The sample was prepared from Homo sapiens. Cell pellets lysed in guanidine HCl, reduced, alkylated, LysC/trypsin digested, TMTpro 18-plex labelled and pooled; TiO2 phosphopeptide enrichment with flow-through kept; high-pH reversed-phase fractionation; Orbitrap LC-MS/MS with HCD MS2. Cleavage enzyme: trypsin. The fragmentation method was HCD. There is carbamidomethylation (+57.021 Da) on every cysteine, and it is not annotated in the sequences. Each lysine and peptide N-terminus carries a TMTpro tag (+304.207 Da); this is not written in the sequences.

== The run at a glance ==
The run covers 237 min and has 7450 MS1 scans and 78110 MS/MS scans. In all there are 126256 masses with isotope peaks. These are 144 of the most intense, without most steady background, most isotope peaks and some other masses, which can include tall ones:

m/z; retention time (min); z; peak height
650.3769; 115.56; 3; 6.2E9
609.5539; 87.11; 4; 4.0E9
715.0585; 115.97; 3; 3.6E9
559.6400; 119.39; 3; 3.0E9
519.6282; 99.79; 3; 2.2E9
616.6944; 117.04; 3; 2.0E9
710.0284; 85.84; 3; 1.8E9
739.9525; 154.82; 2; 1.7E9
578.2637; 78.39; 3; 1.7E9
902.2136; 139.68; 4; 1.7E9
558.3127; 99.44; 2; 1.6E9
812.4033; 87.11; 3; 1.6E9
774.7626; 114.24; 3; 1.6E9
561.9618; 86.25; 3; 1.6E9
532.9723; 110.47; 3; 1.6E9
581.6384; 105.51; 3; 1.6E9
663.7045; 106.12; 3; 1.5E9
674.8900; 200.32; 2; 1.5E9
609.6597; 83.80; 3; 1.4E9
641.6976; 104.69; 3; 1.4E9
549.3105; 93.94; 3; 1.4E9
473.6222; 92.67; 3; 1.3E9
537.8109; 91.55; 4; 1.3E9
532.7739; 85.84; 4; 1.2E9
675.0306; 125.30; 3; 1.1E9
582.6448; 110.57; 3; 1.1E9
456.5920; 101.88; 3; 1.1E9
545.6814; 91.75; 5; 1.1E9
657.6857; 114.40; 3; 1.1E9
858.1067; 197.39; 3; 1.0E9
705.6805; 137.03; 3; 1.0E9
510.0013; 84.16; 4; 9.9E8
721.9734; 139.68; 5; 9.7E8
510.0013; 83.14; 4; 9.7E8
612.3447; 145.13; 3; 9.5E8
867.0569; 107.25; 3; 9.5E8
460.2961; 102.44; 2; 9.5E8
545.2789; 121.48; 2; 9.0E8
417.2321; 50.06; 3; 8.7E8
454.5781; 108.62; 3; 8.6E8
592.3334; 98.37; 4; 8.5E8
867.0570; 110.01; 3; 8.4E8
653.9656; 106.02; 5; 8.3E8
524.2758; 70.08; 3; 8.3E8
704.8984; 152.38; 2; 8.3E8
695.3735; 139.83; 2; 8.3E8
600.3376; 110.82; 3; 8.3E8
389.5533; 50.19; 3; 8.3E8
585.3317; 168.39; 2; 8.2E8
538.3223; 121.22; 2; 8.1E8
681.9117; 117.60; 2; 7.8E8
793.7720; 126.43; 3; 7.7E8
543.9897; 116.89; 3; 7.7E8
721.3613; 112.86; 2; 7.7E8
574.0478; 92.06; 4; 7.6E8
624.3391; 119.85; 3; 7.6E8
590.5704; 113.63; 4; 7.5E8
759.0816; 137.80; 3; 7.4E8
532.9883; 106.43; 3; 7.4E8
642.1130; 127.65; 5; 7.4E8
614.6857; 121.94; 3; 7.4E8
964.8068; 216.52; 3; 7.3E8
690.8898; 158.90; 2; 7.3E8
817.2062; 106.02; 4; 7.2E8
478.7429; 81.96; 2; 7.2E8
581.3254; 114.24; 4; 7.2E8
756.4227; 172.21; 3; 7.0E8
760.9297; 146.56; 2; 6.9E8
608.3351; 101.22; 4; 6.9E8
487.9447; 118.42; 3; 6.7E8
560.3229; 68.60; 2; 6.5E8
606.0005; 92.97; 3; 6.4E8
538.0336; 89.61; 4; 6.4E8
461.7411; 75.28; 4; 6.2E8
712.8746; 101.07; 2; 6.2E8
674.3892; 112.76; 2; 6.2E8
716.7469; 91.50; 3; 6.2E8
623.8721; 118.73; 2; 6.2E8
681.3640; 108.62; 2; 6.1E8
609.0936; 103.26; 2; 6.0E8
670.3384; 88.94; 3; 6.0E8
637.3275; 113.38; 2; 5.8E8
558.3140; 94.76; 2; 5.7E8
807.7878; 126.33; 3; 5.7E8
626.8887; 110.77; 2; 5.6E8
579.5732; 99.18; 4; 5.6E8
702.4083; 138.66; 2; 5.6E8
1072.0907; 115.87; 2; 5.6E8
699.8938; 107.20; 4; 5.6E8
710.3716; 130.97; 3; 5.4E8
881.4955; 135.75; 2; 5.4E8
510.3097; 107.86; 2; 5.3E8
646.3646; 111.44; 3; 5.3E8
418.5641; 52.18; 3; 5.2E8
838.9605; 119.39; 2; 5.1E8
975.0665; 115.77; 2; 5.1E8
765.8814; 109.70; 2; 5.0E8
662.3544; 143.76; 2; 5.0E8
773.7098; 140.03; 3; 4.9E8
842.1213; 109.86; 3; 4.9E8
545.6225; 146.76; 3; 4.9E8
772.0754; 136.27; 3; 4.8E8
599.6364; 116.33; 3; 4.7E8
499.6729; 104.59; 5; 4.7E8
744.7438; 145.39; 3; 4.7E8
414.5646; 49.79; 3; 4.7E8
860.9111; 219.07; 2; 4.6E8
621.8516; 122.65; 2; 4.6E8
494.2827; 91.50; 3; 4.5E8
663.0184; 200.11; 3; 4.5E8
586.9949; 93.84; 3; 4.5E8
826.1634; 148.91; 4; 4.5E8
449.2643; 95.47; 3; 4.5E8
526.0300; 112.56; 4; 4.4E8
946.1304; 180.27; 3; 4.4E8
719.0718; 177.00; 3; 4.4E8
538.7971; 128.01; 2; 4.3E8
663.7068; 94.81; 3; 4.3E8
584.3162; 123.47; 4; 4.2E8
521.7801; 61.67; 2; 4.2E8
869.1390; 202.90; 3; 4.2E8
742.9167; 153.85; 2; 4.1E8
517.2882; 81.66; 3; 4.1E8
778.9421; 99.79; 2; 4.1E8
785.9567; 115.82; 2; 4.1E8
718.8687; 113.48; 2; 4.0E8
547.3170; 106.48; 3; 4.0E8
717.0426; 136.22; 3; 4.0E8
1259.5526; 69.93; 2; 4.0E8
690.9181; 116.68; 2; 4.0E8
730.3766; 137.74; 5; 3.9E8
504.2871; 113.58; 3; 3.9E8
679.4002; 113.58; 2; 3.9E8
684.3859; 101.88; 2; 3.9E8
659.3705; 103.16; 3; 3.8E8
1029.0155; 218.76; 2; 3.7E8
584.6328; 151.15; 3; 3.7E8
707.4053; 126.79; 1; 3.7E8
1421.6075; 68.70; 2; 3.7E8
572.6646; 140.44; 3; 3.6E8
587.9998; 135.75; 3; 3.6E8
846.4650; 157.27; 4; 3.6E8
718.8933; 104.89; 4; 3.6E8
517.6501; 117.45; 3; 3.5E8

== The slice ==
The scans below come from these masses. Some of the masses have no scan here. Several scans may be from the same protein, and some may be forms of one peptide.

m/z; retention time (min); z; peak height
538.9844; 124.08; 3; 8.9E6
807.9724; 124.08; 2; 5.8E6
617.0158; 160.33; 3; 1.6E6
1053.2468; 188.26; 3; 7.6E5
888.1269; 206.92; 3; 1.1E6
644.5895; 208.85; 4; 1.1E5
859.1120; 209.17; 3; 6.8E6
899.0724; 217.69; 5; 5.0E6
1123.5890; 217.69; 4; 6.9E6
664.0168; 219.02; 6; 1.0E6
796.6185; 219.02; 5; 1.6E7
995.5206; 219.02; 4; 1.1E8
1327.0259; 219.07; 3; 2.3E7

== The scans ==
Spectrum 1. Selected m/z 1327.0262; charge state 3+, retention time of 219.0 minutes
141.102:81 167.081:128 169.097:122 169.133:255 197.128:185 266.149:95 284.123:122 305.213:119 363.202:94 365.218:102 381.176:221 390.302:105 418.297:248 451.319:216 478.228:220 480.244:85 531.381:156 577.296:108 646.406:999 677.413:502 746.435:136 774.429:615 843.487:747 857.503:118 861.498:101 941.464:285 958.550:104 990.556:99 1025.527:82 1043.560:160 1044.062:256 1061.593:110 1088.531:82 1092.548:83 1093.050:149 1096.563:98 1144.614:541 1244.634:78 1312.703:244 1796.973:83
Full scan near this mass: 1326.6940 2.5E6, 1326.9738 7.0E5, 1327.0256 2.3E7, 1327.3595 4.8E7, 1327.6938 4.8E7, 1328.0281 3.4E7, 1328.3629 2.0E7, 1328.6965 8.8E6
What each peak is:
mz,ion
141.102,internal PA-CO
169.097,internal PA
169.133,internal PV-CO
197.128,internal PV
266.149,internal PAP
284.123,internal GEP
305.213,tag ion
363.202,internal PPPA
365.218,internal PAPV
381.176,internal PPAD
390.302,a1
418.297,b1
451.319,y1
478.228,internal PPPAD
480.244,internal PPADV
531.381,b2
577.296,internal PPPADV
646.406,b3
677.413,y3
746.435,y4-H3PO4
843.487,y5-H3PO4
857.503,b5
941.464,y5
958.550,b6
990.556,y6-H3PO4
1043.560,y17-H3PO4^2
1044.062,y17-H3PO4^2 isotope
1061.593,y7-H3PO4
1088.531,y6
1092.548,y17^2
1093.050,y17^2 isotope
1144.614,b8
1312.703,b10
Best candidate: ILDPNTGEPAPVLSSPPPADVSTFLAFPS(+79.97)PEK (90%)
Source protein: Ran GTPase-activating protein 1 (RANGAP1, P46060)

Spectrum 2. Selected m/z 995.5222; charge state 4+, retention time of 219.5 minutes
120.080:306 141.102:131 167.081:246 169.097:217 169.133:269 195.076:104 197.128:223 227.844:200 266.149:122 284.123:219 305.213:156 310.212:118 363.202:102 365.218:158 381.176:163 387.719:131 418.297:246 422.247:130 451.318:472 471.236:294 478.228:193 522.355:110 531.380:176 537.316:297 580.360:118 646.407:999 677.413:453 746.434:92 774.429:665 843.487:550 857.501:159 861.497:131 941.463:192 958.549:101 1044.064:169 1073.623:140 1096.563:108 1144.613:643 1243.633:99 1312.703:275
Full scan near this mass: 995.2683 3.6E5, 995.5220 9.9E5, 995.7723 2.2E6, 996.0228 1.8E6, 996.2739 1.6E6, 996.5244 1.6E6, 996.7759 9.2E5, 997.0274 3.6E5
Same neutral mass as scan 1, at another charge. Recurring here: scan 1's b3, b5, b6, b8, b10, y1, y3 and y5.
What each peak is:
mz,ion
120.080,imm(F)
141.102,internal PA-CO
169.097,internal PA
169.133,internal PV-CO
197.128,internal PV
266.149,internal PAP
284.123,internal GEP
305.213,tag ion
310.212,internal PVL
363.202,internal PPPA
365.218,internal PAPV
381.176,internal PPAD
418.297,b1
422.247,y5-H3PO4^2
451.318,y1
471.236,y5^2
478.228,internal PPPAD
531.380,b2
580.360,y2
646.407,b3
677.413,y3
746.434,y4-H3PO4
843.487,y5-H3PO4
857.501,b5
941.463,y5
958.549,b6
1144.613,b8
1312.703,b10
Best candidate: ILDPNTGEPAPVLSSPPPADVSTFLAFPS(+79.97)PEK (90%)
Source protein: Ran GTPase-activating protein 1 (RANGAP1, P46060)

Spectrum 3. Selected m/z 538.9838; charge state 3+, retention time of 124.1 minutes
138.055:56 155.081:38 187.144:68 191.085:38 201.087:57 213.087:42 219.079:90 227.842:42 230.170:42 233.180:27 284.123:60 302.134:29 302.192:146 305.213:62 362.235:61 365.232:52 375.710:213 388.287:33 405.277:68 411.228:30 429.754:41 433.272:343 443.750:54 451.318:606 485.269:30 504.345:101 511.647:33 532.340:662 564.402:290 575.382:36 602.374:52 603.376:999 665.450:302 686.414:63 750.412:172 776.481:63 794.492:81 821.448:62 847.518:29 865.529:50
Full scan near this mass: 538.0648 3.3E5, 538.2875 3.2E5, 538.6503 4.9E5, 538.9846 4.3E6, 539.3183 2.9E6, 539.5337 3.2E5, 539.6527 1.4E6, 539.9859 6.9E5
What each peak is:
mz,ion
191.085,internal AM(+15.99)-CO
201.087,internal AE
219.079,internal AM(+15.99)
284.123,internal AET-H2O
302.134,internal AET
305.213,tag ion
362.235,b1
405.277,a2
433.272,b2
451.318,y1
504.345,a3
532.340,b3
564.402,y2
575.382,a4
603.376,b4
665.450,y3
686.414,b5-CH4SO
750.412,b5
776.481,y4-H2O
794.492,y4
821.448,b6
847.518,y5-H2O
865.529,y5
Best candidate: GAVAM(+15.99)AETLK (99%)
Source protein: Ran GTPase-activating protein 1 (RANGAP1, P46060)

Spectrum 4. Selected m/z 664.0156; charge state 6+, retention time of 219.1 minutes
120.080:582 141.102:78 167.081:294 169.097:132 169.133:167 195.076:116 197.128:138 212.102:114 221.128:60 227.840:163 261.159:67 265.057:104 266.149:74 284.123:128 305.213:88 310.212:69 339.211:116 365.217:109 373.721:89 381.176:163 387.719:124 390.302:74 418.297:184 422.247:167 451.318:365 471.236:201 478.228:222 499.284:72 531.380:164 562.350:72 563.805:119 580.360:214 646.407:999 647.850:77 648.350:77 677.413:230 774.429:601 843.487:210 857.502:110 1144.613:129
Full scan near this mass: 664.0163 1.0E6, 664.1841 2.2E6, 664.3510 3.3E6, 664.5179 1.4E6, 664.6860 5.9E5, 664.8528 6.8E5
The same neutral mass as scan 1, in a different charge state and at about the same time. Shared peaks include scan 1's b1, b2, b3, b5, b8, y1 and y3.
What each peak is:
mz,ion
120.080,imm(F)
141.102,internal PA-CO
169.097,internal PA
169.133,internal PV-CO
197.128,internal PV
212.102,internal PN
261.159,internal FL
265.057,internal PS(+79.97)
266.149,internal PAP
284.123,internal GEP
305.213,tag ion
310.212,internal PVL
339.211,y3^2
365.217,internal PAPV
373.721,y4-H3PO4^2
381.176,internal PPAD
390.302,a1
418.297,b1
422.247,y5-H3PO4^2
451.318,y1
471.236,y5^2
478.228,internal PPPAD
531.380,b2
562.350,y2-H2O
580.360,y2
646.407,b3
677.413,y3
843.487,y5-H3PO4
857.502,b5
1144.613,b8
Best candidate: ILDPNTGEPAPVLSSPPPADVSTFLAFPS(+79.97)PEK (90%)
Source protein: Ran GTPase-activating protein 1 (RANGAP1, P46060)

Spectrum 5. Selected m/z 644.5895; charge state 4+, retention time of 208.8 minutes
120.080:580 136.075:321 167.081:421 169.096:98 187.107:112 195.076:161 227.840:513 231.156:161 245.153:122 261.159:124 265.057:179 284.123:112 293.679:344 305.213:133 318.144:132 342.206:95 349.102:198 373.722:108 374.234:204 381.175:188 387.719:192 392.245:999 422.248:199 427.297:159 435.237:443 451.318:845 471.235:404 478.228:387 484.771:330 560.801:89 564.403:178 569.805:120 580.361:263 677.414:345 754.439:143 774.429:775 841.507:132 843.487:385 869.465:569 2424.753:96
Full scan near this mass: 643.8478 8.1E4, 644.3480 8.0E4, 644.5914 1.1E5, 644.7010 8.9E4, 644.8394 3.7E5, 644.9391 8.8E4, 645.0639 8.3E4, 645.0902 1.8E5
Compared with scan 4, the neutral mass is about 1403.72 Da lighter. The peaks in common include scan 4's y1, y2, y3 and y5^2.
What each peak is:
mz,ion
120.080,imm(F)
169.096,internal PA
187.107,internal VS
261.159,internal FL
265.057,internal PS(+79.97)
284.123,internal PAD
305.213,tag ion
373.722,y4-H3PO4^2
381.175,internal PPAD
392.245,b1
422.248,y5-H3PO4^2
451.318,y1
471.235,y5^2
478.228,internal PPPAD
580.361,y2
677.414,y3
754.439,b5
843.487,y5-H3PO4
869.465,b6
Best candidate: SPPPADVSTFLAFPS(+79.97)PEK (90%)
Source protein: Ran GTPase-activating protein 1 (RANGAP1, P46060)

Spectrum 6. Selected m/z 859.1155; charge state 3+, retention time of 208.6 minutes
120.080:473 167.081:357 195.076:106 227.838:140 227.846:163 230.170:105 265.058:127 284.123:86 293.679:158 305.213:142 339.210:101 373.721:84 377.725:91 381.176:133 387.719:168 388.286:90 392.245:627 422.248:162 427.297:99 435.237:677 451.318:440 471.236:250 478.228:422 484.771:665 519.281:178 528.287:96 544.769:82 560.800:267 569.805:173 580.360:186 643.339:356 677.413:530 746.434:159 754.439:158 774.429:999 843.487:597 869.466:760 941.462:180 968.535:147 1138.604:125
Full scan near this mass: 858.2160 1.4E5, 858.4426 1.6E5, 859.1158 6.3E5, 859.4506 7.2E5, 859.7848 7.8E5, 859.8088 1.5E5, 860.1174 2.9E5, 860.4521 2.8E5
Same neutral mass as scan 5, at another charge and at about the same time. The peaks in common include scan 5's b1, b5, b6, y1, y2, y3 and y5^2.
What each peak is:
mz,ion
120.080,imm(F)
265.058,internal PS(+79.97)
284.123,internal PAD
305.213,tag ion
339.210,y3^2
373.721,y4-H3PO4^2
381.176,internal PPAD
392.245,b1
422.248,y5-H3PO4^2
451.318,y1
471.236,y5^2
478.228,internal PPPAD
544.769,y6^2
580.360,y2
677.413,y3
746.434,y4-H3PO4
754.439,b5
843.487,y5-H3PO4
869.466,b6
941.462,y5
968.535,b7
1138.604,b9-H2O
Best candidate: SPPPADVSTFLAFPS(+79.97)PEK (99%)
Source protein: Ran GTPase-activating protein 1 (RANGAP1, P46060)

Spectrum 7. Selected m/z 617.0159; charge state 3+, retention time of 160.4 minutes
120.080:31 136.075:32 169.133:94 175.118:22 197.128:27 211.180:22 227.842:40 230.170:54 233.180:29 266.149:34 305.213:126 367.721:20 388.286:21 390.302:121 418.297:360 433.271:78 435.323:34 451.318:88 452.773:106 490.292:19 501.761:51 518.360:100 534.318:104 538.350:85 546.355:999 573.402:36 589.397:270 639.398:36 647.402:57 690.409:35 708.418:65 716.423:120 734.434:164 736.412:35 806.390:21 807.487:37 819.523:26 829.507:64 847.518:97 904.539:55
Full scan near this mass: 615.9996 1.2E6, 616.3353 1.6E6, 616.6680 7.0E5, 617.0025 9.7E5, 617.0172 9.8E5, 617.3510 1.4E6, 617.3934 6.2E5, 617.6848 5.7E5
What each peak is:
mz,ion
305.213,tag ion
433.271,b1
451.318,y1
452.773,y6-H3PO4^2
501.761,y6^2
534.318,b2
538.350,y2
639.398,y3
647.402,b3
708.418,y4-H3PO4
716.423,b4-H2O
734.434,b4
806.390,y4
807.487,y5-H3PO4
819.523,a5
829.507,b5-H2O
847.518,b5
904.539,y6-H3PO4
Best candidate: QTISLPVS(+79.97)TSK (95%)
Source protein: Zinc finger protein 654 (ZNF654, Q8IZM8)

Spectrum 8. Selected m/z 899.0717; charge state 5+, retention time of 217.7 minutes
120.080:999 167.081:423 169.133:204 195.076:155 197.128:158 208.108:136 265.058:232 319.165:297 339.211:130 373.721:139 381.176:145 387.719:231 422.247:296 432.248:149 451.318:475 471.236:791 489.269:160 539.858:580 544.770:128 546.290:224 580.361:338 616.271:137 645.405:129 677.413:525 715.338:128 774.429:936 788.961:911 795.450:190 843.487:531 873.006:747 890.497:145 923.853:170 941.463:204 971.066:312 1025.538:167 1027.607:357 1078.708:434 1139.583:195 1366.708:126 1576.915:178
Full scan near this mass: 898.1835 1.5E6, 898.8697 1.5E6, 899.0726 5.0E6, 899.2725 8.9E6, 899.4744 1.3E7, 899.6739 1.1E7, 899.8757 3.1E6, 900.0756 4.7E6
Against scan 2, the neutral mass is about 512.26 Da heavier. The peaks in common include scan 2's y1, y2, y3, y5 and y5^2.
What each peak is:
mz,ion
120.080,imm(F)
169.133,internal PV-CO
197.128,internal PV
265.058,internal S(+79.97)P
339.211,y3^2
373.721,y4-H3PO4^2
381.176,internal PPAD
422.247,y5-H3PO4^2
451.318,y1
471.236,y5^2
539.858,b4^2
544.770,y6^2
580.361,y2
645.405,b6^2
677.413,y3
788.961,b9^2
843.487,y5-H3PO4
873.006,b11^2
941.463,y5
971.066,b13^2
1027.607,b14^2
1078.708,b4
1576.915,b9
Best candidate: KILDPNTGEPAPVLSS(+79.97)PPPADVSTFLAFPS(+79.97)PEK (55%); KILDPNTGEPAPVLSSPPPADVS(+79.97)TFLAFPS(+79.97)PEK (20%); KILDPNTGEPAPVLSSPPPADVST(+79.97)FLAFPS(+79.97)PEK (10%); KILDPNTGEPAPVLS(+79.97)SPPPADVSTFLAFPS(+79.97)PEK (5%)
Localization is not certain.
Source protein: Ran GTPase-activating protein 1 (RANGAP1, P46060)

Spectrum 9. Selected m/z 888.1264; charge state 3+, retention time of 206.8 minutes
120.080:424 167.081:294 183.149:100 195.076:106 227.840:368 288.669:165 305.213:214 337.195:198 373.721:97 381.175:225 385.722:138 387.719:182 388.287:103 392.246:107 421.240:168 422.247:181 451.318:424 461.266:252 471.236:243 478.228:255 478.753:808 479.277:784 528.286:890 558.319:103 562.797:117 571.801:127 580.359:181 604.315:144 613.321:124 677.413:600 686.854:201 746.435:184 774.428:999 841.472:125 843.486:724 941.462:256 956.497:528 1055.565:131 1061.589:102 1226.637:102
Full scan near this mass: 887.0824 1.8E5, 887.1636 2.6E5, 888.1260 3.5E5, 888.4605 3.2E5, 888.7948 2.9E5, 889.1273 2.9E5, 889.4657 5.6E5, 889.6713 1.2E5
Compared with scan 5, this peptide measures about 87.03 Da heavier. Shared peaks include that scan's b1, y1, y2, y3 and y5^2. Shifted by that mass: that scan's b5 to 841.472 (b6 here), b6 to 956.497 (b7 here).
What each peak is:
mz,ion
120.080,imm(F)
305.213,tag ion
373.721,y4-H3PO4^2
381.175,internal PPAD
392.246,b1
422.247,y5-H3PO4^2
451.318,y1
461.266,b2-H2O
471.236,y5^2
478.228,internal PPPAD
479.277,b2
558.319,b3-H2O
580.359,y2
677.413,y3
746.435,y4-H3PO4
841.472,b6
843.486,y5-H3PO4
941.462,y5
956.497,b7
1055.565,b8
1061.589,y7-H3PO4
Best candidate: SSPPPADVSTFLAFPS(+79.97)PEK (99%)
Source protein: Ran GTPase-activating protein 1 (RANGAP1, P46060)

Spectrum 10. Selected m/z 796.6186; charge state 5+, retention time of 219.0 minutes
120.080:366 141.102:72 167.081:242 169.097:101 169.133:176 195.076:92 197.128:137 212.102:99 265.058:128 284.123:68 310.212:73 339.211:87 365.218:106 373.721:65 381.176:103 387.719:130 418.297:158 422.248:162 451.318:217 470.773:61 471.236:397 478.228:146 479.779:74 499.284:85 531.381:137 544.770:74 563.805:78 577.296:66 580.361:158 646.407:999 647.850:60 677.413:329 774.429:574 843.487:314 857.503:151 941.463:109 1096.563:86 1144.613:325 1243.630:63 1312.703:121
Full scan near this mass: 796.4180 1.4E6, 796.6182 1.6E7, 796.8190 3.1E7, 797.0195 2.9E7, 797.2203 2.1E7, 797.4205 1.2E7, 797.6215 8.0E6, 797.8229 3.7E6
The same neutral mass as scan 1, at another charge and at about the same time. Shared peaks include scan 1's b2, b3, b5, b8, b10, y1, y3 and y5.
What each peak is:
mz,ion
120.080,imm(F)
141.102,internal PA-CO
169.097,internal PA
169.133,internal PV-CO
197.128,internal PV
212.102,internal PN
265.058,internal PS(+79.97)
284.123,internal GEP
310.212,internal PVL
339.211,y3^2
365.218,internal PAPV
373.721,y4-H3PO4^2
381.176,internal PPAD
418.297,b1
422.248,y5-H3PO4^2
451.318,y1
471.236,y5^2
478.228,internal PPPAD
531.381,b2
544.770,y6^2
577.296,internal PPPADV
580.361,y2
646.407,b3
677.413,y3
843.487,y5-H3PO4
857.503,b5
941.463,y5
1144.613,b8
1312.703,b10
Best candidate: ILDPNTGEPAPVLSSPPPADVSTFLAFPS(+79.97)PEK (90%)
Source protein: Ran GTPase-activating protein 1 (RANGAP1, P46060)

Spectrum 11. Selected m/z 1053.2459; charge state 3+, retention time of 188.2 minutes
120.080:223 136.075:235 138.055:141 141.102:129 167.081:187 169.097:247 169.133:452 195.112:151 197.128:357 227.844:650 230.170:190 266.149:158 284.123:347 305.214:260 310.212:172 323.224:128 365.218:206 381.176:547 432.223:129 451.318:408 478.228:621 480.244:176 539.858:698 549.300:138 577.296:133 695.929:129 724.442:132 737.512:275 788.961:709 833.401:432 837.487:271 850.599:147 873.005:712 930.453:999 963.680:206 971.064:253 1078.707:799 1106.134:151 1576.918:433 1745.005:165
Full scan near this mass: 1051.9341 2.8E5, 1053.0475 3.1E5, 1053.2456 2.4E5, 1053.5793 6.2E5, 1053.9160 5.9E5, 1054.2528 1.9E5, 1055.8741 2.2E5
What each peak is:
mz,ion
120.080,imm(F)
141.102,internal PA-CO
169.097,internal PA
169.133,internal PV-CO
195.112,internal PP
197.128,internal PV
266.149,internal PAP
284.123,internal GEP
305.214,tag ion
310.212,internal PVL
365.218,internal PAPV
381.176,internal PPAD
478.228,internal PPPAD
480.244,internal PPADV
539.858,b4^2
577.296,internal PPPADV
695.929,b7^2
724.442,b8^2
737.512,b1
788.961,b9^2
833.401,y8
837.487,b10^2
850.599,b2
873.005,b11^2
930.453,y9
963.680,b3
971.064,b13^2
1078.707,b4
1106.134,b16-NH3^2
1576.918,b9
1745.005,b11
Best candidate: KILDPNTGEPAPVLSSPPPADVSTF (99%)
Source protein: Ran GTPase-activating protein 1 (RANGAP1, P46060)

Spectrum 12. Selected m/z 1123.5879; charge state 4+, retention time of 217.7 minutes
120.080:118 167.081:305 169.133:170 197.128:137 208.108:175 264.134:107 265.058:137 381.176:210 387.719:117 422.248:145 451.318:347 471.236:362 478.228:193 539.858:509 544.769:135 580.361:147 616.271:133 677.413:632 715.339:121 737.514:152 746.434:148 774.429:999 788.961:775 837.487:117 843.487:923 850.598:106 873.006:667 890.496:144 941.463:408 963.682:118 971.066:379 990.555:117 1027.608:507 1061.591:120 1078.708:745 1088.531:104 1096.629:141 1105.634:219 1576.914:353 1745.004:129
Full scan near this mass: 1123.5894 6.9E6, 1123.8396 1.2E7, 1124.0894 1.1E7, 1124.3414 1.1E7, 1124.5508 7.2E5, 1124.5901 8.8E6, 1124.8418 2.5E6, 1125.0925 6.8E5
Against scan 2, this peptide measures about 512.26 Da heavier. Recurring here: that scan's y1, y2, y3, y5 and y5^2.
What each peak is:
mz,ion
120.080,imm(F)
169.133,internal PV-CO
197.128,internal PV
265.058,internal S(+79.97)P
381.176,internal PPAD
422.248,y5-H3PO4^2
451.318,y1
471.236,y5^2
478.228,internal PPPAD
539.858,b4^2
544.769,y6^2
580.361,y2
677.413,y3
737.514,b1
746.434,y4-H3PO4
788.961,b9^2
837.487,b10^2
843.487,y5-H3PO4
850.598,b2
873.006,b11^2
941.463,y5
963.682,b3
971.066,b13^2
990.555,y6-H3PO4
1027.608,b14^2
1061.591,y7-H3PO4
1078.708,b4
1088.531,y6
1105.634,b16-H3PO4^2
1576.914,b9
1745.004,b11
Best candidate: KILDPNTGEPAPVLSS(+79.97)PPPADVSTFLAFPS(+79.97)PEK (80%); KILDPNTGEPAPVLS(+79.97)SPPPADVSTFLAFPS(+79.97)PEK (5%); KILDPNTGEPAPVLSSPPPADVS(+79.97)TFLAFPS(+79.97)PEK (5%)
Localization is not certain.
Source protein: Ran GTPase-activating protein 1 (RANGAP1, P46060)

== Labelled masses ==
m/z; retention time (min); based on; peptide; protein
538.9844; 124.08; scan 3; GAVAM(+15.99)AETLK; RANGAP1
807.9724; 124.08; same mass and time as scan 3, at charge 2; GAVAM(+15.99)AETLK; RANGAP1
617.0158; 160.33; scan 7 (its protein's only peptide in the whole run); QTISLPVS(+79.97)TSK; ZNF654 (rests on one peptide)
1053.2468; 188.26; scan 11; KILDPNTGEPAPVLSSPPPADVSTF; RANGAP1
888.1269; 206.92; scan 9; SSPPPADVSTFLAFPS(+79.97)PEK; RANGAP1
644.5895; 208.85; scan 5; SPPPADVSTFLAFPS(+79.97)PEK; RANGAP1
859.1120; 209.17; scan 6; SPPPADVSTFLAFPS(+79.97)PEK; RANGAP1
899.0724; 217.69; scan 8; KILDPNTGEPAPVLSS(+79.97)PPPADVSTFLAFPS(+79.97)PEK (site uncertain); RANGAP1
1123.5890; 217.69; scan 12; KILDPNTGEPAPVLSS(+79.97)PPPADVSTFLAFPS(+79.97)PEK (site uncertain); RANGAP1
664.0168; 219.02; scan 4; ILDPNTGEPAPVLSSPPPADVSTFLAFPS(+79.97)PEK; RANGAP1
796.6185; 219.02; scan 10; ILDPNTGEPAPVLSSPPPADVSTFLAFPS(+79.97)PEK; RANGAP1
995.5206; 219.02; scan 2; ILDPNTGEPAPVLSSPPPADVSTFLAFPS(+79.97)PEK; RANGAP1
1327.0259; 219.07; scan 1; ILDPNTGEPAPVLSSPPPADVSTFLAFPS(+79.97)PEK; RANGAP1

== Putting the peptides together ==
- Scans 1, 2, 3, 4, 5, 6, 8, 9, 10, 11 and 12: 6 peptides of Ran GTPase-activating protein 1 (RANGAP1, P46060). These scans cover residues 252-261 and 413-445 of its 587 residues.